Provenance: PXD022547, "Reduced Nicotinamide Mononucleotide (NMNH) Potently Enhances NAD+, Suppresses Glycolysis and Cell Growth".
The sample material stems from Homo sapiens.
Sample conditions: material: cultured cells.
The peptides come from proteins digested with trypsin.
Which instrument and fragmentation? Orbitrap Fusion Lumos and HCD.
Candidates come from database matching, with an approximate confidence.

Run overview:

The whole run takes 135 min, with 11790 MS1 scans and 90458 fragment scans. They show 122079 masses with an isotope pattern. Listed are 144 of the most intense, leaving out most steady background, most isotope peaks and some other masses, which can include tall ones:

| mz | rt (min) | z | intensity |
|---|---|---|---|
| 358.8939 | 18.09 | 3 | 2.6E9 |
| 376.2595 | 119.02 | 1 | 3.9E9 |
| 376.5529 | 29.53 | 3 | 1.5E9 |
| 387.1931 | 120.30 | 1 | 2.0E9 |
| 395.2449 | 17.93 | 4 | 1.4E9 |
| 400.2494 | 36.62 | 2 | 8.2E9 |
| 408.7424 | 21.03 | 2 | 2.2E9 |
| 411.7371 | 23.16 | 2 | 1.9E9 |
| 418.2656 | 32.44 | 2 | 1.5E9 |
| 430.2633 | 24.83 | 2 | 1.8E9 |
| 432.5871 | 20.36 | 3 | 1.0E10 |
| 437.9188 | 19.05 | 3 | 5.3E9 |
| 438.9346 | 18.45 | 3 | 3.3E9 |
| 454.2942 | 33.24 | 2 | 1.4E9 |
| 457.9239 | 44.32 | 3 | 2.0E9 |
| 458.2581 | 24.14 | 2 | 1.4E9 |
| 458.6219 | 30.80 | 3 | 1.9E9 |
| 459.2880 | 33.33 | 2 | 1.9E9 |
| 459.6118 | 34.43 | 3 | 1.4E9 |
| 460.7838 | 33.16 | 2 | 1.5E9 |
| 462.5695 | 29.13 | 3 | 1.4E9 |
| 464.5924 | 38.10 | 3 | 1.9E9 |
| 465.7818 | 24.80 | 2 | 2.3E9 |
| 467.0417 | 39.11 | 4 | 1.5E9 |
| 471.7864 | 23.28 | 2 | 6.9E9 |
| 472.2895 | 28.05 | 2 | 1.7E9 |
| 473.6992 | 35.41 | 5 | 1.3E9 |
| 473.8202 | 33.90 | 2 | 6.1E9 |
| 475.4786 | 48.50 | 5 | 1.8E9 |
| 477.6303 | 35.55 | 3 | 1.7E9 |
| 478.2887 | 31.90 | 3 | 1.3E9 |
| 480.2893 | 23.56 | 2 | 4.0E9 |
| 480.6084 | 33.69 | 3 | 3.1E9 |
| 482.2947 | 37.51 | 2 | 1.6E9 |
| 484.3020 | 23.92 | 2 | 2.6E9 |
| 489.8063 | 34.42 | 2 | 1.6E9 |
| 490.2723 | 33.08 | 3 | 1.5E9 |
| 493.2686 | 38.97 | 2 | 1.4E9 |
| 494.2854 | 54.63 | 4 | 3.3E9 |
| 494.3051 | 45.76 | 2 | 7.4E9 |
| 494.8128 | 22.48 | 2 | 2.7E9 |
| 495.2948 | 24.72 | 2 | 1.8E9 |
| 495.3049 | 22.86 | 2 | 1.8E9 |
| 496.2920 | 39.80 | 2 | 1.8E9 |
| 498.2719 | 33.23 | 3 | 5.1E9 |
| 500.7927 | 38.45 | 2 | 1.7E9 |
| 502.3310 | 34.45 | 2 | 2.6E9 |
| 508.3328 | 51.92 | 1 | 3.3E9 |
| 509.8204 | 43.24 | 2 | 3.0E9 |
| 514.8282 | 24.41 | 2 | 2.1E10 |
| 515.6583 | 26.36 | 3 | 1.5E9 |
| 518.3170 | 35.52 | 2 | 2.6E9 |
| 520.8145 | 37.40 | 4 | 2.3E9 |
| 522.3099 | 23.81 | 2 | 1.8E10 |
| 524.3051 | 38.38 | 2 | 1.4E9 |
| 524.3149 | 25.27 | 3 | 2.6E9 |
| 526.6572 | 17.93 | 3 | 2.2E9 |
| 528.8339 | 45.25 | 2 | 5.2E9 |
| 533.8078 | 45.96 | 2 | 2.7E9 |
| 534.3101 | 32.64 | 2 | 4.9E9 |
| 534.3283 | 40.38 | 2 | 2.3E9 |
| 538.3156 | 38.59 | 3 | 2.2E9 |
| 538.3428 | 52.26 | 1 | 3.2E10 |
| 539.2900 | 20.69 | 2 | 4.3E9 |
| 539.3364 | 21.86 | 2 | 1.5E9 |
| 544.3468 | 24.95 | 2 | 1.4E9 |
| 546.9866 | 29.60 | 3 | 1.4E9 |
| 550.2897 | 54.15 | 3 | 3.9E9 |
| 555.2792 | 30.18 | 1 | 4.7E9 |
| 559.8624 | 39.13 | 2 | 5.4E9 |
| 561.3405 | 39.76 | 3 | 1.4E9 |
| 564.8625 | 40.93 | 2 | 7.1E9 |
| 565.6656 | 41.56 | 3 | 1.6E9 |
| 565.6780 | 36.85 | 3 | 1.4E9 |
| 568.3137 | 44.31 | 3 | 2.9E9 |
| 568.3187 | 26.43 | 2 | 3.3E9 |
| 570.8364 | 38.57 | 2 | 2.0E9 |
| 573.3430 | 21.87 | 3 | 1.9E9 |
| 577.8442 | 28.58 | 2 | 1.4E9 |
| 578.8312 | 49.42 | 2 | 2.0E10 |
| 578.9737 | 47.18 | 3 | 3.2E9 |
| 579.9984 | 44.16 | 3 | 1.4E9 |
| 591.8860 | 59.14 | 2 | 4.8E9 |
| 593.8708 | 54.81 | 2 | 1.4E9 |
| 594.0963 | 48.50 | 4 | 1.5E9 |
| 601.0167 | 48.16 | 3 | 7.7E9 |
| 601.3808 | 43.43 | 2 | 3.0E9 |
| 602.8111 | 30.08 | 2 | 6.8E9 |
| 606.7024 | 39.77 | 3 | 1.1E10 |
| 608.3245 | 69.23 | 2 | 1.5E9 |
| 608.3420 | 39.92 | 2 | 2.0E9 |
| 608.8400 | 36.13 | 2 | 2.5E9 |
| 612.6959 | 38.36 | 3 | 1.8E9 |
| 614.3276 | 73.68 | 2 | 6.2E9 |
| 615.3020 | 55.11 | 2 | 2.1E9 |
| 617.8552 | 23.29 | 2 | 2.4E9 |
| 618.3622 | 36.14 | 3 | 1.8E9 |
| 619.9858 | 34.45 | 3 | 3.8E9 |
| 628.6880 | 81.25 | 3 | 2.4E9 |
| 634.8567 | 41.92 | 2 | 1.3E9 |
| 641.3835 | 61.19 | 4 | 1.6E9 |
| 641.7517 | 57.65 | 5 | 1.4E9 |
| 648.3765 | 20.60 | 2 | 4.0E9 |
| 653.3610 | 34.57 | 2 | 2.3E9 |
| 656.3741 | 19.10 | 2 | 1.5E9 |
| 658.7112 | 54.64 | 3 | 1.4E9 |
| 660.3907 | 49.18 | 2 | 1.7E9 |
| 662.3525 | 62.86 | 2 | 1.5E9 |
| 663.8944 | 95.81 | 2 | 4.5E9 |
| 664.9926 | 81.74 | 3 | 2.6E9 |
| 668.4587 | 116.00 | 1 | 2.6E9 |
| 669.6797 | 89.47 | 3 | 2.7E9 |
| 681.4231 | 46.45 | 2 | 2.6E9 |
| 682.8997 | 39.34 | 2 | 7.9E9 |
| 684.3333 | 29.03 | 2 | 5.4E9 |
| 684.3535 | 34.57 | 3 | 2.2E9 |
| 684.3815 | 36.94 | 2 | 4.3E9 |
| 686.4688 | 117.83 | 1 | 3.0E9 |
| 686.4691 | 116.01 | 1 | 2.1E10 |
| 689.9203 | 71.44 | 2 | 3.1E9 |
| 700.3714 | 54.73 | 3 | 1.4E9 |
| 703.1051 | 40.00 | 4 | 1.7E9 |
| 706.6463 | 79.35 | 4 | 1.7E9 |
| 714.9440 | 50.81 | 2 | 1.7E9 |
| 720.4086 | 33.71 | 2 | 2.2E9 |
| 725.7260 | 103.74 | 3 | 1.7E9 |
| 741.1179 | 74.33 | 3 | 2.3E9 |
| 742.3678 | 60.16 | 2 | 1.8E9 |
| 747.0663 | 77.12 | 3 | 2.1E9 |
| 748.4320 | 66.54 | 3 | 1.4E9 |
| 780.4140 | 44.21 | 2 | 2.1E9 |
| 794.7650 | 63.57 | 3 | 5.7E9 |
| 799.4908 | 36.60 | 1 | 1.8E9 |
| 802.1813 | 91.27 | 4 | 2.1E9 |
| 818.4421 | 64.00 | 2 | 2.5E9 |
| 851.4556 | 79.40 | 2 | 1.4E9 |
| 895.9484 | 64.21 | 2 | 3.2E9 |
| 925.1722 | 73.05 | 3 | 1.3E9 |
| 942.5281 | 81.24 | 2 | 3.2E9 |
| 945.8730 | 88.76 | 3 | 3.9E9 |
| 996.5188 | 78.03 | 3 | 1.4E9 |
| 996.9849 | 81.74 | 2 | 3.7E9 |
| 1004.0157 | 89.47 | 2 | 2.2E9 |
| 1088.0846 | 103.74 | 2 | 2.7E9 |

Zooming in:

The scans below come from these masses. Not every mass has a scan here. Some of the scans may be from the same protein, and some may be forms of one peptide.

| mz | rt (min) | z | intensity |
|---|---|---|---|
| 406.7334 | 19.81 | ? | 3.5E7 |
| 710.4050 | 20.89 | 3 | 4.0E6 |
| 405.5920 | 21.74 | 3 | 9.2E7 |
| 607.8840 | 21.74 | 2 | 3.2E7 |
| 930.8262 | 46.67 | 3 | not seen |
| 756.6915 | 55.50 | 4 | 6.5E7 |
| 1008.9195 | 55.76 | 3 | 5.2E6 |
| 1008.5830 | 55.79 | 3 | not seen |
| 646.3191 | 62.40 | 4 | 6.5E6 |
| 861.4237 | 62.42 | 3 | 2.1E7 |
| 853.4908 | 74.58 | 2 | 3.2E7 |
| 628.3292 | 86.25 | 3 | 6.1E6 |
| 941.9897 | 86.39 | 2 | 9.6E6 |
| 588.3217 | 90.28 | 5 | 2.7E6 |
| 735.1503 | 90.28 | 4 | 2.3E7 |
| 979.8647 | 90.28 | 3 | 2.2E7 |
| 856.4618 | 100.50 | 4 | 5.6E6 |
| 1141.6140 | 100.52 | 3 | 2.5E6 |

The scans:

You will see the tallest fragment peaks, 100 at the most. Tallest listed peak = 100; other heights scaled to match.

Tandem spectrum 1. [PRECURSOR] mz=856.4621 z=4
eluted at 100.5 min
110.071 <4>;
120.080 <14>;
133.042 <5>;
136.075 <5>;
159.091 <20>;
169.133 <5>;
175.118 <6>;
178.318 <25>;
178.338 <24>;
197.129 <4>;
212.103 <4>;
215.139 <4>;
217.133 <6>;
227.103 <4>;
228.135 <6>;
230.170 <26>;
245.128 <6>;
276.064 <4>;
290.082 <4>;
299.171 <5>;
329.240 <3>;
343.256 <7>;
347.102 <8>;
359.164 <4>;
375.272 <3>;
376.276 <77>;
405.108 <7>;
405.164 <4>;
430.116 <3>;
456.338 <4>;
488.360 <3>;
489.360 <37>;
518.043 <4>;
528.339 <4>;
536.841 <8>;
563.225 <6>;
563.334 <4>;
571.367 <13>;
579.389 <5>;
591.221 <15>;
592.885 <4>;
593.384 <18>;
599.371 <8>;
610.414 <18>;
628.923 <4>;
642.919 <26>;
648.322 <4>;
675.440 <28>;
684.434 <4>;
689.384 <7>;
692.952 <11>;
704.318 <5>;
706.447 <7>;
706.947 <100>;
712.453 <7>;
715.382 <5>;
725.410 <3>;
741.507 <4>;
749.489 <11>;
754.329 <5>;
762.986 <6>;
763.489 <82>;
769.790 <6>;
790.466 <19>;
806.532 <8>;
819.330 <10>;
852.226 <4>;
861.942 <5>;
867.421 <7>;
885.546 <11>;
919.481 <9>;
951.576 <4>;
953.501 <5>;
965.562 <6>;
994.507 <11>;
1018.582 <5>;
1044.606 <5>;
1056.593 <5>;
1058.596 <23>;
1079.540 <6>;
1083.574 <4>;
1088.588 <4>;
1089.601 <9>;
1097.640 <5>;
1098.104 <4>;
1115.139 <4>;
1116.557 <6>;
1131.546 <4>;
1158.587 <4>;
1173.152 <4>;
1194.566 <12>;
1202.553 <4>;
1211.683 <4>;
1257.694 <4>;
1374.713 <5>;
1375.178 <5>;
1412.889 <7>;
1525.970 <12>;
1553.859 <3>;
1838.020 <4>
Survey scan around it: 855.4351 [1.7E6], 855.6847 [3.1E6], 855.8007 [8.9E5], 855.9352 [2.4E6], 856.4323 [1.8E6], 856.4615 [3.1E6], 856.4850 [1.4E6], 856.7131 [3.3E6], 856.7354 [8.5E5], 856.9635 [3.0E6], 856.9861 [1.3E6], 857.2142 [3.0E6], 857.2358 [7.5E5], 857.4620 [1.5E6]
Likeliest peptide: [TMT6plex]-ILDSGK[TMT6plex]IVQIPFC[Carbamidomethyl]GEIDC[Carbamidomethyl]EDWIK[TMT6plex] [almost certain]
From: Bifunctional glutamate/proline--tRNA ligase (EPRS1, P07814)
What each peak is:
m/z 376.276: y1 +K[TMT6plex]
m/z 489.360: y2 +I
m/z 675.440: y3 +W
m/z 790.466: y4 +D
m/z 1079.540: y6 +C[Carbamidomethyl]E
m/z 1194.566: y7 +D
m/z 343.256: b1 +[TMT6plex]-I
m/z 456.338: b2 +L
m/z 571.367: b3 +D
m/z 536.841: b6(2+) +SGK[TMT6plex]
m/z 593.384: b7(2+) +I
m/z 642.919: b8(2+) +V
m/z 1412.889: b9 +Q
m/z 706.947: b9(2+)
m/z 1525.970: b10 +I
m/z 763.489: b10(2+)
m/z 885.546: b12(2+) +PF
m/z 965.562: b13(2+) +C[Carbamidomethyl]
m/z 1058.596: b15(2+) +GE
m/z 1115.139: b16(2+) +I
m/z 1374.713: b20(2+)
m/z 217.133: internal PF-28
m/z 228.135: internal VQ
m/z 245.128: internal PF
m/z 276.064: internal DC[Carbamidomethyl]
m/z 290.082: internal C[Carbamidomethyl]E
m/z 347.102: internal C[Carbamidomethyl]GE
m/z 405.108: internal DC[Carbamidomethyl]E
m/z 591.221: internal PFC[Carbamidomethyl]GE
m/z 120.080: imm(F)
m/z 133.042: imm(C(cam))
m/z 159.091: imm(W)
m/z 230.170: whole tag

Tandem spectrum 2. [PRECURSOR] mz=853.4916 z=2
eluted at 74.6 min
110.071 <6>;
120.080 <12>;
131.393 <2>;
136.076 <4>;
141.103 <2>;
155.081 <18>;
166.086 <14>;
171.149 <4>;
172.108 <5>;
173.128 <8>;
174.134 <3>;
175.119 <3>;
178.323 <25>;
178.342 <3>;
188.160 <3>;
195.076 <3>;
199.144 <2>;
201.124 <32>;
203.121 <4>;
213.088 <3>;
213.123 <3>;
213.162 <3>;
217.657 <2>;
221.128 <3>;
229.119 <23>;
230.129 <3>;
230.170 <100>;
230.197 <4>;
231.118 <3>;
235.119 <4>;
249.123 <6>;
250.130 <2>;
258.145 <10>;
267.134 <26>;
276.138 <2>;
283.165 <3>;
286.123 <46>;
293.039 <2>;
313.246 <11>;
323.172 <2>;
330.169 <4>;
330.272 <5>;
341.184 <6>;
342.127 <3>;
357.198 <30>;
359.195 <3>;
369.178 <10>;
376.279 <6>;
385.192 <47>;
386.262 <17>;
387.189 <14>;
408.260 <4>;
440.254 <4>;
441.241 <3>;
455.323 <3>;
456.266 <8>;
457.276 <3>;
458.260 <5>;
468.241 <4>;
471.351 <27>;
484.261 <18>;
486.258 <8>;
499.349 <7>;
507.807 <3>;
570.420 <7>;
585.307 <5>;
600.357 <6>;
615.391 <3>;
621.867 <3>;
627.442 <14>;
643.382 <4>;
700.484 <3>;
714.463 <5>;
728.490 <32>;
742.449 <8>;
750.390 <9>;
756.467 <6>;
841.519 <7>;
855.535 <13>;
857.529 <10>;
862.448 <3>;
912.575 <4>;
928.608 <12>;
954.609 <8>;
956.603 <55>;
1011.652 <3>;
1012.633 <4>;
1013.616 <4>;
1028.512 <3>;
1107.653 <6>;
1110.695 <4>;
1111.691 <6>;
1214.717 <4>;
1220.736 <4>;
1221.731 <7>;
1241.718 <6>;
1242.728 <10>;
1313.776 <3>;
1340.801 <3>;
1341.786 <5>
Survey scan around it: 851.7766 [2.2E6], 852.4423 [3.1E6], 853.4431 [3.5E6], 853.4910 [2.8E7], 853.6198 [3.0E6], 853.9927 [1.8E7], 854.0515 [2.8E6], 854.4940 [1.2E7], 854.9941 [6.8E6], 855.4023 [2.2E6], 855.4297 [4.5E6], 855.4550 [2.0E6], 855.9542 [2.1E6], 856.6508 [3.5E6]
Likeliest peptide: no reliable match

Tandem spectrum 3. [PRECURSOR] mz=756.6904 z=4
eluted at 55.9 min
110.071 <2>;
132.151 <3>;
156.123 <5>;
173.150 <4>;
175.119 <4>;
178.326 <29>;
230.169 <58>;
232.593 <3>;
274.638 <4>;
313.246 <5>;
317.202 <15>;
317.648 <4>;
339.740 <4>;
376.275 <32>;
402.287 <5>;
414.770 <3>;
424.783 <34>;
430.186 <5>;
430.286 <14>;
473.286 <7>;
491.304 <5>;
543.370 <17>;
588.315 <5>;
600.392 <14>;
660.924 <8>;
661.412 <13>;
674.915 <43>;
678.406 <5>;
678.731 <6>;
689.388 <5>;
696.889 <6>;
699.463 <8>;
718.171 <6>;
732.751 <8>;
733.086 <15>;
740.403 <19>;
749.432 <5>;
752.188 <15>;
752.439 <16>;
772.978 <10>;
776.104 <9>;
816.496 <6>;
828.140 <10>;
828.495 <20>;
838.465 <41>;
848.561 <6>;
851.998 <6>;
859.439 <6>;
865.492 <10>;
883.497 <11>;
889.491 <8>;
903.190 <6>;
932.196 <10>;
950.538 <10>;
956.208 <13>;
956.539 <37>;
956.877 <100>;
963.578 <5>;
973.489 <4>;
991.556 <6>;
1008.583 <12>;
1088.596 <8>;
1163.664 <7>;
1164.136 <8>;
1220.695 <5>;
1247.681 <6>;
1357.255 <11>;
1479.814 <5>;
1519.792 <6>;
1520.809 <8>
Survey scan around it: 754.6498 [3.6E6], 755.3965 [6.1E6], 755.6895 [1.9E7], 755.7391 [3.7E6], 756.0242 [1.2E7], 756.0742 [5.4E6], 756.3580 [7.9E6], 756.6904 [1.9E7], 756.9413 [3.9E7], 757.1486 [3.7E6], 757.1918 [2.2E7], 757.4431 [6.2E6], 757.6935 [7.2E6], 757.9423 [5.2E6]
Likeliest peptide: [TMT6plex]-SLIGVEYK[TMT6plex]PVSATGAEDK[TMT6plex]DK[TMT6plex] [almost certain]
From: Bifunctional glutamate/proline--tRNA ligase (EPRS1, P07814)
What each peak is:
m/z 376.275: y1 +K[TMT6plex]
m/z 491.304: y2 +D
m/z 848.561: y3 +K[TMT6plex]
m/z 424.783: y3(2+)
m/z 963.578: y4 +D
m/z 1163.664: y6 +AE
m/z 1220.695: y7 +G
m/z 696.889: y9(2+) +AT
m/z 1479.814: y10 +S
m/z 740.403: y10(2+)
m/z 838.465: y12(2+) +PV
m/z 678.406: y13(3+) +K[TMT6plex]
m/z 732.751: y14(3+) +Y
m/z 865.492: y18(3+)
m/z 903.190: y19(3+) +L
m/z 317.202: b1 +[TMT6plex]-S
m/z 430.286: b2 +L
m/z 543.370: b3 +I
m/z 600.392: b4 +G
m/z 699.463: b5 +V
m/z 828.495: b6 +E
m/z 991.556: b7 +Y
m/z 674.915: b8(2+) +K[TMT6plex]
m/z 772.978: b10(2+) +PV
m/z 816.496: b11(2+) +S
m/z 851.998: b12(2+) +A
m/z 1088.596: b17(2+)
m/z 883.497: b19(3+) +K[TMT6plex]D
m/z 473.286: y2-18
m/z 1008.583: y13-17(2+)
m/z 402.287: a2
m/z 752.188: p-18(4+)
m/z 752.439: p-17(4+)
m/z 588.315: internal DK[TMT6plex]D
m/z 230.169: whole tag
m/z 733.086: y14(3+) iso1

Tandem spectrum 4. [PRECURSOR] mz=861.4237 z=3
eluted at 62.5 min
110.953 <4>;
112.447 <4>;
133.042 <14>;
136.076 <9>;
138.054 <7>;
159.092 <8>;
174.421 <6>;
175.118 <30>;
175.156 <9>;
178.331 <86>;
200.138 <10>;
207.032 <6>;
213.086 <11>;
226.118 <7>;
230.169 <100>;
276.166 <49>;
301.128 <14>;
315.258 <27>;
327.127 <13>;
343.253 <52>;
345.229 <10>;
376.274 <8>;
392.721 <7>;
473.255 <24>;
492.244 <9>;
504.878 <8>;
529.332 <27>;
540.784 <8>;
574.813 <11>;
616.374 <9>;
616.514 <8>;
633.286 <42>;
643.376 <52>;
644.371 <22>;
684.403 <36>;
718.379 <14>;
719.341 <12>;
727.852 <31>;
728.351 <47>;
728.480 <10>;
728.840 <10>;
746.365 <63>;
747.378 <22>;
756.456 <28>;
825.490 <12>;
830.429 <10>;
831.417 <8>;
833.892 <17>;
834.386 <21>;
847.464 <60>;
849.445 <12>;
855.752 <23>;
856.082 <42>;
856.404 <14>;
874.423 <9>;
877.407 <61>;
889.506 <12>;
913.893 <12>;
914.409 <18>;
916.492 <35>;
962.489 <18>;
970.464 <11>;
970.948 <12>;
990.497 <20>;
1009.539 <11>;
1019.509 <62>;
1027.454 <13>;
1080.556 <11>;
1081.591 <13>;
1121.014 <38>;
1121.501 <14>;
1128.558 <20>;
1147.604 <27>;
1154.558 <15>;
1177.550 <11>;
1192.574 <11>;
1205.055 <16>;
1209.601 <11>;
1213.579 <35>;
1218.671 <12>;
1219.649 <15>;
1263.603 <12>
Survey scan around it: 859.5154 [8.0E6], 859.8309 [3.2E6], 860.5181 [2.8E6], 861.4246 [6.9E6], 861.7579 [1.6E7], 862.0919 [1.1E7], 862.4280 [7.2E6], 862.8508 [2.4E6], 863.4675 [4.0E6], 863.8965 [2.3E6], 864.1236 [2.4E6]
Likeliest peptide: [TMT6plex]-LWNLC[Carbamidomethyl]PDNMEAC[Carbamidomethyl]K[TMT6plex]SETR [almost certain]
From: THO complex subunit 1 (THOC1, Q96FV9)
What each peak is:
m/z 175.118: y1 +R
m/z 276.166: y2 +T
m/z 492.244: y4 +SE
m/z 1009.539: y6 +C[Carbamidomethyl]K[TMT6plex]
m/z 1080.556: y7 +A
m/z 540.784: y7(2+)
m/z 1209.601: y8 +E
m/z 727.852: y10(2+) +NM
m/z 833.892: y12(2+) +PD
m/z 913.893: y13(2+) +C[Carbamidomethyl]
m/z 970.464: y14(2+) +L
m/z 1027.454: y15(2+) +N
m/z 343.253: b1 +[TMT6plex]-L
m/z 529.332: b2 +W
m/z 643.376: b3 +N
m/z 756.456: b4 +L
m/z 916.492: b5 +C[Carbamidomethyl]
m/z 1128.558: b7 +PD
m/z 1192.574: y8-17
m/z 719.341: y10-17(2+)
m/z 315.258: a1
m/z 855.752: p-17(3+)
m/z 327.127: internal PDN
m/z 133.042: imm(C(cam))
m/z 159.092: imm(W)
m/z 230.169: whole tag
m/z 728.351: y10(2+) iso1
m/z 856.082: p-17(3+) iso1

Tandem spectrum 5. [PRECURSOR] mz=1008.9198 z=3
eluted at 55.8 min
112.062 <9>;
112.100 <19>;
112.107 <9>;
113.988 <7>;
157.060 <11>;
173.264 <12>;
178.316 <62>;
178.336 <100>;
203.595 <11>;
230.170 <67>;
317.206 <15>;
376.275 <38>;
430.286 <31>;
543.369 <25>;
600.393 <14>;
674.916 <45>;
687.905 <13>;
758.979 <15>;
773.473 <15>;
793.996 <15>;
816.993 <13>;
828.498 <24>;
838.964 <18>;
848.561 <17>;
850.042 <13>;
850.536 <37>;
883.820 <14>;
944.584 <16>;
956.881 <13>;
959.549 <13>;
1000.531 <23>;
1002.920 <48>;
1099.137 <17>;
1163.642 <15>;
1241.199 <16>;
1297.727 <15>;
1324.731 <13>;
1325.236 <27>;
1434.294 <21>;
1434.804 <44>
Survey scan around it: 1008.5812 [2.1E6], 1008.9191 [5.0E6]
Likeliest peptide: [TMT6plex]-SLIGVEYK[TMT6plex]PVSATGAEDK[TMT6plex]DK[TMT6plex] as its M+1 isotope [highly likely]
From: Bifunctional glutamate/proline--tRNA ligase (EPRS1, P07814)
What each peak is:
m/z 376.275: y1 +K[TMT6plex]
m/z 848.561: y3 +K[TMT6plex]D
m/z 1241.199: y17(2+)
m/z 1297.727: y18(2+) +I
m/z 317.206: b1 +[TMT6plex]-S
m/z 430.286: b2 +L
m/z 543.369: b3 +I
m/z 600.393: b4 +G
m/z 828.498: b6 +VE
m/z 674.916: b8(2+) +YK[TMT6plex]
m/z 1324.731: b19(2+)
m/z 1002.920: p-17(3+)
m/z 230.170: whole tag
m/z 1325.236: b19(2+) iso1

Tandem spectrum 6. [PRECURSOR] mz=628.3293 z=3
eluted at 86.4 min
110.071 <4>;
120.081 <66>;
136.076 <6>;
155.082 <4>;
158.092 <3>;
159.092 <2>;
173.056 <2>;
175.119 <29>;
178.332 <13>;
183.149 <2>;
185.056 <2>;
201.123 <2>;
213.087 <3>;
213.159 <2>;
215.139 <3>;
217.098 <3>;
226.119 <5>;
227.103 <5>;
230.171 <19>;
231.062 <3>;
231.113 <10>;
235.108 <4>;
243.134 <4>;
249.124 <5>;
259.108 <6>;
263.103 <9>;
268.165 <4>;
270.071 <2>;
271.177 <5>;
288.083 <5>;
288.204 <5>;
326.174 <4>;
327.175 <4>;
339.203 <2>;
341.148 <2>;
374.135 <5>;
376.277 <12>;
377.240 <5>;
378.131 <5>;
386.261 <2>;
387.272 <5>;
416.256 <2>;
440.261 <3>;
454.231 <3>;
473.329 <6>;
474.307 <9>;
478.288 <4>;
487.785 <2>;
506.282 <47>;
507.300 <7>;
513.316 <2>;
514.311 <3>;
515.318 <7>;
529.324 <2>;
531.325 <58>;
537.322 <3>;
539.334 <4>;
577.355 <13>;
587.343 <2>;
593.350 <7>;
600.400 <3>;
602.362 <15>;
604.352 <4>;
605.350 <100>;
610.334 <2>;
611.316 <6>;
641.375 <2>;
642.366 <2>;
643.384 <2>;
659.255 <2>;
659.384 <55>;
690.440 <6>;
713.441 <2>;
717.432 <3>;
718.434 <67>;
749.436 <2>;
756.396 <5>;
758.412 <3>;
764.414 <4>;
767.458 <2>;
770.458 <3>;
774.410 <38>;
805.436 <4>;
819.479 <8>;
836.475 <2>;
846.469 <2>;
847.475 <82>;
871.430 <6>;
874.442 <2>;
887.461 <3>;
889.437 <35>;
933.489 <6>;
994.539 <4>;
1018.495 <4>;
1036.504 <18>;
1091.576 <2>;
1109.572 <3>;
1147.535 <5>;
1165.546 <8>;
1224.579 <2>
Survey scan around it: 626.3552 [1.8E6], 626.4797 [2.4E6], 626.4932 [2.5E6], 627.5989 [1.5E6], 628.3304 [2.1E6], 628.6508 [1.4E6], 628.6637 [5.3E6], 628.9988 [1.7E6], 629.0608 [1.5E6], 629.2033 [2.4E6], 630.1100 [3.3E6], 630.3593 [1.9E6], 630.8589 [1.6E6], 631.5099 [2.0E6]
Likeliest peptide: [TMT6plex]-FEVIEFDDGAGSVLR [almost certain]
From: Receptor-type tyrosine-protein phosphatase F (PTPRF, P10586)
What each peak is:
m/z 175.119: y1 +R
m/z 288.204: y2 +L
m/z 387.272: y3 +V
m/z 474.307: y4 +S
m/z 531.325: y5 +G
m/z 602.362: y6 +A
m/z 659.384: y7 +G
m/z 774.410: y8 +D
m/z 889.437: y9 +D
m/z 1036.504: y10 +F
m/z 1165.546: y11 +E
m/z 377.240: b1 +[TMT6plex]-F
m/z 506.282: b2 +E
m/z 605.350: b3 +V
m/z 718.434: b4 +I
m/z 847.475: b5 +E
m/z 994.539: b6 +F
m/z 1109.572: b7 +D
m/z 158.092: y1-17
m/z 271.177: y2-17
m/z 513.316: y5-18
m/z 641.375: y7-18
m/z 756.396: y8-18
m/z 871.430: y9-18
m/z 1018.495: y10-18
m/z 1147.535: y11-18
m/z 587.343: b3-18
m/z 478.288: a2
m/z 577.355: a3
m/z 690.440: a4
m/z 819.479: a5
m/z 173.056: internal DG
m/z 213.159: internal VI
m/z 215.139: internal IE-28
m/z 231.062: internal DD
m/z 235.108: internal FD-28
m/z 243.134: internal IE
m/z 263.103: internal FD
m/z 288.083: internal DDG
m/z 378.131: internal FDD
m/z 120.081: imm(F)
m/z 230.171: whole tag

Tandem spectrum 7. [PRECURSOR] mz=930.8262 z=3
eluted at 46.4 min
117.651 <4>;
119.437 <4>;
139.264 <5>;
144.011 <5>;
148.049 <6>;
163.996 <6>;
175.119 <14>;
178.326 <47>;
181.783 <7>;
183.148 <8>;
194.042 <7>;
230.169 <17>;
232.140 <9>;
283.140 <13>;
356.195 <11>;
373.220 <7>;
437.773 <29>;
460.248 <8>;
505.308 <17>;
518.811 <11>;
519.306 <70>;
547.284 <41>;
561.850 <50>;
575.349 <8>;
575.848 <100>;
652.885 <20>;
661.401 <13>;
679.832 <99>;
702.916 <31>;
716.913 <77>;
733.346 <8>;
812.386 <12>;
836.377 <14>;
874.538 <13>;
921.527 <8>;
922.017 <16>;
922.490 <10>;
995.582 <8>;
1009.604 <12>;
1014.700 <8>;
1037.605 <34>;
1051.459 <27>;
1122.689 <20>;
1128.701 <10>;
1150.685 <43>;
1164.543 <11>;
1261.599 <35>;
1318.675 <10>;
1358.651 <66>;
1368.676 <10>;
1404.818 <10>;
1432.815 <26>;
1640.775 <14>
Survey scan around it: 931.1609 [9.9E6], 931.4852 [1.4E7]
Likeliest peptide: [TMT6plex]-TGK[TMT6plex]EYIPGQPPLSQSSDSSPTR [almost certain]
From: Bifunctional glutamate/proline--tRNA ligase (EPRS1, P07814)
What each peak is:
m/z 175.119: y1 +R
m/z 373.220: y3 +PT
m/z 460.248: y4 +S
m/z 547.284: y5 +S
m/z 836.377: y8 +SSD
m/z 1051.459: y10 +SQ
m/z 1164.543: y11 +L
m/z 1261.599: y12 +P
m/z 1358.651: y13 +P
m/z 679.832: y13(2+)
m/z 1640.775: y16 +PGQ
m/z 874.538: b4
m/z 437.773: b4(2+)
m/z 1037.605: b5 +Y
m/z 519.306: b5(2+)
m/z 1150.685: b6 +I
m/z 575.848: b6(2+)
m/z 652.885: b8(2+) +PG
m/z 1432.815: b9 +Q
m/z 716.913: b9(2+)
m/z 356.195: y3-17
m/z 812.386: y16-17(2+)
m/z 1009.604: a5
m/z 1122.689: a6
m/z 1404.818: a9
m/z 283.140: internal PGQ
m/z 230.169: whole tag

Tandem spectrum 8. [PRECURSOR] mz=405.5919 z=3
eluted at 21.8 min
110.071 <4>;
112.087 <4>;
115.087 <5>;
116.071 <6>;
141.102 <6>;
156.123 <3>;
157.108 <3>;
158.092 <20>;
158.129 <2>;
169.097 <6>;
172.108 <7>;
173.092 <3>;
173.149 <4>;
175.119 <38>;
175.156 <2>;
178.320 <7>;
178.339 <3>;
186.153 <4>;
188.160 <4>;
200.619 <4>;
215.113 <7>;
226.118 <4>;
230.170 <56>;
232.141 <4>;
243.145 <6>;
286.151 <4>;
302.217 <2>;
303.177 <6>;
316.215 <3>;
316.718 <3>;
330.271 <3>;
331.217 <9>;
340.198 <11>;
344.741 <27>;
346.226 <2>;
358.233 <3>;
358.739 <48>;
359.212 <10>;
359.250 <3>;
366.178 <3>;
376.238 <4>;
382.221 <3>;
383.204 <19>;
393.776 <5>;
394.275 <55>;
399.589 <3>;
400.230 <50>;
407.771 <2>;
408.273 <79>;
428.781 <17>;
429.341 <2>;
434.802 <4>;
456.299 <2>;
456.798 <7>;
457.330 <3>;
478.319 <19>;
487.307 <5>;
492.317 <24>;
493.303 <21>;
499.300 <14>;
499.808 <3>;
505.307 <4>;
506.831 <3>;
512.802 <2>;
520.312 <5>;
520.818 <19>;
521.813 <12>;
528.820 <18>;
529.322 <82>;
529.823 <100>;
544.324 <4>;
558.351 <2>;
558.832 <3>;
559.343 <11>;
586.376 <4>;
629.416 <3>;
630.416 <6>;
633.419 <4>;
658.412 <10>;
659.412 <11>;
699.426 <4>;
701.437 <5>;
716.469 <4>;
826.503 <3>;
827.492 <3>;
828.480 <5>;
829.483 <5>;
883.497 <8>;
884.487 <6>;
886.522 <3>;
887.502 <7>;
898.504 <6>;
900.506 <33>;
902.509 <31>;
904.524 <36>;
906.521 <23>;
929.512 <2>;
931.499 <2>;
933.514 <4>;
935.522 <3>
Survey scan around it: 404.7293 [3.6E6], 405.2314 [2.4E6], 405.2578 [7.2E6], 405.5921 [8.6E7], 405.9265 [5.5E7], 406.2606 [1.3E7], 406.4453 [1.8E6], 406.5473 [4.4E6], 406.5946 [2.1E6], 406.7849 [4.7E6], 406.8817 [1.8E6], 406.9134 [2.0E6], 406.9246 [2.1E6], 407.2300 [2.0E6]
Likeliest peptide: [TMT6plex]-EK[TMT6plex]VPAGR [almost certain]
From: Translation initiation factor eIF2B subunit delta (EIF2B4, Q9UI10)
What each peak is:
m/z 175.119: y1 +R
m/z 232.141: y2 +G
m/z 303.177: y3 +A
m/z 400.230: y4 +P
m/z 200.619: y4(2+)
m/z 499.300: y5 +V
m/z 428.781: y6(2+) +K[TMT6plex]
m/z 359.212: b1 +[TMT6plex]-E
m/z 716.469: b2 +K[TMT6plex]
m/z 358.739: b2(2+)
m/z 408.273: b3(2+) +V
m/z 456.798: b4(2+) +P
m/z 492.317: b5(2+) +A
m/z 157.108: y1-18
m/z 158.092: y1-17
m/z 215.113: y2-17
m/z 286.151: y3-17
m/z 382.221: y4-18
m/z 383.204: y4-17
m/z 331.217: a1
m/z 399.589: p-18(3+)
m/z 226.118: internal PAG
m/z 112.087: imm(R-17)
m/z 230.170: whole tag

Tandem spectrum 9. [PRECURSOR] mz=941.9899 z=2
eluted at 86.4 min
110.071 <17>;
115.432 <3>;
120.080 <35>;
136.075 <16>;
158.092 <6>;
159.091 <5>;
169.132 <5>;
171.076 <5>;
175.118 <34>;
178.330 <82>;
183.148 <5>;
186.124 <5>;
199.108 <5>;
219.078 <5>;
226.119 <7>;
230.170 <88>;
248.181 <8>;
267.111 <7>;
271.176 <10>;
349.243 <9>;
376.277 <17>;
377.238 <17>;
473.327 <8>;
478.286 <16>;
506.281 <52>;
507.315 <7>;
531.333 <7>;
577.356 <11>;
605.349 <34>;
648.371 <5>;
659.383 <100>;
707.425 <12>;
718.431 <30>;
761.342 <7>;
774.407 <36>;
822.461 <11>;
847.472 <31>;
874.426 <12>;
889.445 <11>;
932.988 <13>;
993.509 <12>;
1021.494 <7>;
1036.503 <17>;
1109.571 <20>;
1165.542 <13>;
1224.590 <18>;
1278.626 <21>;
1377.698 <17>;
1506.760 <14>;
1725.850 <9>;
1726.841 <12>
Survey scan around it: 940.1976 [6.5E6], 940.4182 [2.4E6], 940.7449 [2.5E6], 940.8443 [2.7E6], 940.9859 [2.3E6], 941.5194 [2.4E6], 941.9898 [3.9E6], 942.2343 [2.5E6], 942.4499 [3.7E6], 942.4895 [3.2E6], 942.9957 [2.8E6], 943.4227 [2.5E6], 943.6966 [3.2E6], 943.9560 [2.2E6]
Same neutral mass as scan 6, at another charge and at about the same time. Recurring here: scan 6's b5, b7, y1, y7, y8, y9, y10 and y11.
Likeliest peptide: [TMT6plex]-FEVIEFDDGAGSVLR [almost certain]
From: Receptor-type tyrosine-protein phosphatase F (PTPRF, P10586)
What each peak is:
m/z 175.118: y1 +R
m/z 659.383: y7
m/z 774.407: y8 +D
m/z 889.445: y9 +D
m/z 1036.503: y10 +F
m/z 1165.542: y11 +E
m/z 1278.626: y12 +I
m/z 1377.698: y13 +V
m/z 1506.760: y14 +E
m/z 377.238: b1 +[TMT6plex]-F
m/z 506.281: b2 +E
m/z 605.349: b3 +V
m/z 718.431: b4 +I
m/z 847.472: b5 +E
m/z 1109.571: b7 +FD
m/z 1224.590: b8 +D
m/z 158.092: y1-17
m/z 271.176: y2-17
m/z 349.243: a1
m/z 478.286: a2
m/z 577.356: a3
m/z 932.988: p-18(2+)
m/z 120.080: imm(F)
m/z 230.170: whole tag

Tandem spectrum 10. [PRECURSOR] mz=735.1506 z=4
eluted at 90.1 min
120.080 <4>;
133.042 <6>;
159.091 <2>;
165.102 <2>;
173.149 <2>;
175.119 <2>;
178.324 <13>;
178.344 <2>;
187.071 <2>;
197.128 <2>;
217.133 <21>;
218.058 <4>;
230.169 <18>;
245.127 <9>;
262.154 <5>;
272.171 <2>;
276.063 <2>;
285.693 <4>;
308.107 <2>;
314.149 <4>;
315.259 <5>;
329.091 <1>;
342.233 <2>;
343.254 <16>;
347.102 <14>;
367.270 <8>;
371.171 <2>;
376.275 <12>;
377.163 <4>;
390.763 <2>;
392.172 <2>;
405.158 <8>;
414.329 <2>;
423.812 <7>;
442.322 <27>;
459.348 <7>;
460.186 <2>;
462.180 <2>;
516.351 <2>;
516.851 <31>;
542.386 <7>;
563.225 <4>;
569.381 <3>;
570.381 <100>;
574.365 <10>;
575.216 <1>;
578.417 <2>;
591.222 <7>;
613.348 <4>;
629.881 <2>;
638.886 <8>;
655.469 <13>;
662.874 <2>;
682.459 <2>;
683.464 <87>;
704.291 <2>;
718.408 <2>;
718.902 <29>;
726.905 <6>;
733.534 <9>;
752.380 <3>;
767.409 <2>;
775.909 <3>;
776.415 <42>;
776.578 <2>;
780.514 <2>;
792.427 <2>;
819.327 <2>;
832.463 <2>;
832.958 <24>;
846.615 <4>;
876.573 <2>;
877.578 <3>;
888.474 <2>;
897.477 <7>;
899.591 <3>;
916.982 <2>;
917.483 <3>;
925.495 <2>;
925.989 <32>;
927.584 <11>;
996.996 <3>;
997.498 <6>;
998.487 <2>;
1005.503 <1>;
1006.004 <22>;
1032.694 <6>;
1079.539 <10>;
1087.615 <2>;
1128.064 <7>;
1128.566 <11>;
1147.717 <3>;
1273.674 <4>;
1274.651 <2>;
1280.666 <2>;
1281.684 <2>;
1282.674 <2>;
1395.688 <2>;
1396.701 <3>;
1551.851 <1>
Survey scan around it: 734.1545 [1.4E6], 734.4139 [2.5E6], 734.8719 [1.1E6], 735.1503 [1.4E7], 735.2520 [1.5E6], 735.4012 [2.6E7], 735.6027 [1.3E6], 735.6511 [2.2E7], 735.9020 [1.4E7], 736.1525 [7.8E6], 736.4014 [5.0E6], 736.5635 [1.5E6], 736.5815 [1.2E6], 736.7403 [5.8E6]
Likeliest peptide: [TMT6plex]-IVQIPFC[Carbamidomethyl]GEIDC[Carbamidomethyl]EDWIK[TMT6plex]K[TMT6plex] [almost certain]
From: Bifunctional glutamate/proline--tRNA ligase (EPRS1, P07814)
What each peak is:
m/z 376.275: y1 +K[TMT6plex]
m/z 733.534: y2 +K[TMT6plex]
m/z 367.270: y2(2+)
m/z 846.615: y3 +I
m/z 423.812: y3(2+)
m/z 1032.694: y4 +W
m/z 516.851: y4(2+)
m/z 1147.717: y5 +D
m/z 574.365: y5(2+)
m/z 638.886: y6(2+) +E
m/z 718.902: y7(2+) +C[Carbamidomethyl]
m/z 776.415: y8(2+) +D
m/z 832.958: y9(2+) +I
m/z 897.477: y10(2+) +E
m/z 925.989: y11(2+) +G
m/z 1006.004: y12(2+) +C[Carbamidomethyl]
m/z 1079.539: y13(2+) +F
m/z 1128.064: y14(2+) +P
m/z 752.380: y14(3+)
m/z 343.254: b1 +[TMT6plex]-I
m/z 442.322: b2 +V
m/z 570.381: b3 +Q
m/z 683.464: b4 +I
m/z 780.514: b5 +P
m/z 927.584: b6 +F
m/z 1087.615: b7 +C[Carbamidomethyl]
m/z 1273.674: b9 +GE
m/z 629.881: y6-18(2+)
m/z 767.409: y8-18(2+)
m/z 888.474: y10-18(2+)
m/z 916.982: y11-18(2+)
m/z 917.483: y11-17(2+)
m/z 996.996: y12-18(2+)
m/z 997.498: y12-17(2+)
m/z 315.259: a1
m/z 414.329: a2
m/z 542.386: a3
m/z 655.469: a4
m/z 899.591: a6
m/z 187.071: internal GE
m/z 217.133: internal PF-28
m/z 218.058: internal C[Carbamidomethyl]G
m/z 245.127: internal PF
m/z 276.063: internal DC[Carbamidomethyl]
m/z 308.107: internal FC[Carbamidomethyl]
m/z 329.091: internal C[Carbamidomethyl]GE-18
m/z 347.102: internal C[Carbamidomethyl]GE
m/z 405.158: internal PFC[Carbamidomethyl]
m/z 460.186: internal C[Carbamidomethyl]GEI
m/z 462.180: internal PFC[Carbamidomethyl]G
m/z 591.222: internal PFC[Carbamidomethyl]GE
m/z 120.080: imm(F)
m/z 133.042: imm(C(cam))
m/z 159.091: imm(W)
m/z 230.169: whole tag
m/z 1128.566: y14(2+) iso1

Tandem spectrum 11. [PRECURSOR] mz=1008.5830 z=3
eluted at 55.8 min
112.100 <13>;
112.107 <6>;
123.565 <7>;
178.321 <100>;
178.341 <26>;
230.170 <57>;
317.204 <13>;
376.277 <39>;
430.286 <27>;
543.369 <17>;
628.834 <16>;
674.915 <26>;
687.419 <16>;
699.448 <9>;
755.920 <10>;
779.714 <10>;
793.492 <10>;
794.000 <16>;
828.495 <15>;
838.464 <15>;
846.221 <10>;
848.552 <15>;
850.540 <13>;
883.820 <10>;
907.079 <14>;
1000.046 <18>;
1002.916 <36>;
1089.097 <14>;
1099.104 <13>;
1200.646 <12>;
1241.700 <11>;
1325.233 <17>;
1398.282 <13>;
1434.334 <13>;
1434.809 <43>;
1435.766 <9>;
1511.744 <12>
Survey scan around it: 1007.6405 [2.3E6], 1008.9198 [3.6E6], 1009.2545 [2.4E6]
The same neutral mass as scan 3, in a different charge state and at about the same time. Shared peaks include that scan's b2, b3, b5, b6, b8(2+), y1, y3 and y12(2+).
Likeliest peptide: [TMT6plex]-SLIGVEYK[TMT6plex]PVSATGAEDK[TMT6plex]DK[TMT6plex] [highly likely]
From: Bifunctional glutamate/proline--tRNA ligase (EPRS1, P07814)
What each peak is:
m/z 376.277: y1 +K[TMT6plex]
m/z 848.552: y3 +K[TMT6plex]D
m/z 838.464: y12(2+)
m/z 317.204: b1 +[TMT6plex]-S
m/z 430.286: b2 +L
m/z 543.369: b3 +I
m/z 699.448: b5 +GV
m/z 828.495: b6 +E
m/z 674.915: b8(2+) +YK[TMT6plex]
m/z 1002.916: p-17(3+)
m/z 230.170: whole tag

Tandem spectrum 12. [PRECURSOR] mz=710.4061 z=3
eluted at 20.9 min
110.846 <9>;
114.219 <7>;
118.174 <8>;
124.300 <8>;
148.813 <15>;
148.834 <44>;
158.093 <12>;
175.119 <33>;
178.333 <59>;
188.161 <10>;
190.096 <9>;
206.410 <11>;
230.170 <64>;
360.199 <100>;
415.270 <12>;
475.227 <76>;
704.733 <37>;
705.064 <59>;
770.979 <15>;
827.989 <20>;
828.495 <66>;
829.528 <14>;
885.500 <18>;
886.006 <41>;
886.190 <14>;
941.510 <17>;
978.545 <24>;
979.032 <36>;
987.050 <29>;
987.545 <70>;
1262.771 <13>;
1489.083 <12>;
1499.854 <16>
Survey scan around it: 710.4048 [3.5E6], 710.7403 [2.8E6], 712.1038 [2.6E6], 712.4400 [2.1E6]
Likeliest peptide: [TMT6plex]-QNK[TMT6plex]PQK[TMT6plex]QN[Deamidated]DGQR [about even]
From: Bifunctional glutamate/proline--tRNA ligase (EPRS1, P07814), if the peptide is right
What each peak is:
m/z 175.119: y1 +R
m/z 360.199: y3 +GQ
m/z 475.227: y4 +D
m/z 829.528: b3 +[TMT6plex]-QNK[TMT6plex]
m/z 415.270: b3(2+)
m/z 827.989: b8(2+)
m/z 885.500: b9(2+) +D
m/z 158.093: y1-17
m/z 704.733: p-17(3+)
m/z 230.170: whole tag
m/z 705.064: p-17(3+) iso1

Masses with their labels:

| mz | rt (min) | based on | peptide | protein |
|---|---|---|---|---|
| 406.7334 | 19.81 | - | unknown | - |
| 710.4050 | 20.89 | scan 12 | [TMT6plex]-QNK[TMT6plex]PQK[TMT6plex]QN[Deamidated]DGQR (uncertain) | EPRS1, if the peptide is right |
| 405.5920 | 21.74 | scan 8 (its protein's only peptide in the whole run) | [TMT6plex]-EK[TMT6plex]VPAGR | EIF2B4 (rests on one peptide) |
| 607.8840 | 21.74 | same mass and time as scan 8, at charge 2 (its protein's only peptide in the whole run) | [TMT6plex]-EK[TMT6plex]VPAGR | EIF2B4 (rests on one peptide) |
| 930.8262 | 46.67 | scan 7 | [TMT6plex]-TGK[TMT6plex]EYIPGQPPLSQSSDSSPTR | EPRS1 |
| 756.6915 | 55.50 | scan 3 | [TMT6plex]-SLIGVEYK[TMT6plex]PVSATGAEDK[TMT6plex]DK[TMT6plex] | EPRS1 |
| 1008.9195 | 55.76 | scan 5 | [TMT6plex]-SLIGVEYK[TMT6plex]PVSATGAEDK[TMT6plex]DK[TMT6plex] as its M+1 isotope | EPRS1 |
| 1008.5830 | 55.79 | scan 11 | [TMT6plex]-SLIGVEYK[TMT6plex]PVSATGAEDK[TMT6plex]DK[TMT6plex] | EPRS1 |
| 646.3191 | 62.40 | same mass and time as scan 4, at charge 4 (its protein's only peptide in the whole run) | [TMT6plex]-LWNLC[Carbamidomethyl]PDNMEAC[Carbamidomethyl]K[TMT6plex]SETR | THOC1 (rests on one peptide) |
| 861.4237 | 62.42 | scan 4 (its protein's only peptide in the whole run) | [TMT6plex]-LWNLC[Carbamidomethyl]PDNMEAC[Carbamidomethyl]K[TMT6plex]SETR | THOC1 (rests on one peptide) |
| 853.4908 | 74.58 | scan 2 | unknown | - |
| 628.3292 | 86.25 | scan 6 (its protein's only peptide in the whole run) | [TMT6plex]-FEVIEFDDGAGSVLR | PTPRF (rests on one peptide) |
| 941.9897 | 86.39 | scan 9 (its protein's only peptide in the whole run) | [TMT6plex]-FEVIEFDDGAGSVLR | PTPRF (rests on one peptide) |
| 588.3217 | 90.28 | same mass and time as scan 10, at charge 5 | [TMT6plex]-IVQIPFC[Carbamidomethyl]GEIDC[Carbamidomethyl]EDWIK[TMT6plex]K[TMT6plex] | EPRS1 |
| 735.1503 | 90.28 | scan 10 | [TMT6plex]-IVQIPFC[Carbamidomethyl]GEIDC[Carbamidomethyl]EDWIK[TMT6plex]K[TMT6plex] | EPRS1 |
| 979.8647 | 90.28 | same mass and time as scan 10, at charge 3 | [TMT6plex]-IVQIPFC[Carbamidomethyl]GEIDC[Carbamidomethyl]EDWIK[TMT6plex]K[TMT6plex] | EPRS1 |
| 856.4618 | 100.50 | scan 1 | [TMT6plex]-ILDSGK[TMT6plex]IVQIPFC[Carbamidomethyl]GEIDC[Carbamidomethyl]EDWIK[TMT6plex] | EPRS1 |
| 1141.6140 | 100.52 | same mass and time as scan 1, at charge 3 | [TMT6plex]-ILDSGK[TMT6plex]IVQIPFC[Carbamidomethyl]GEIDC[Carbamidomethyl]EDWIK[TMT6plex] | EPRS1 |

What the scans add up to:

- Scans 1, 3, 5, 7, 10 and 11: 4 peptides of Bifunctional glutamate/proline--tRNA ligase (EPRS1, P07814). These scans cover residues 868-889, 944-963 and 1436-1459 of its 1512 residues. Scan 12 may belong here too.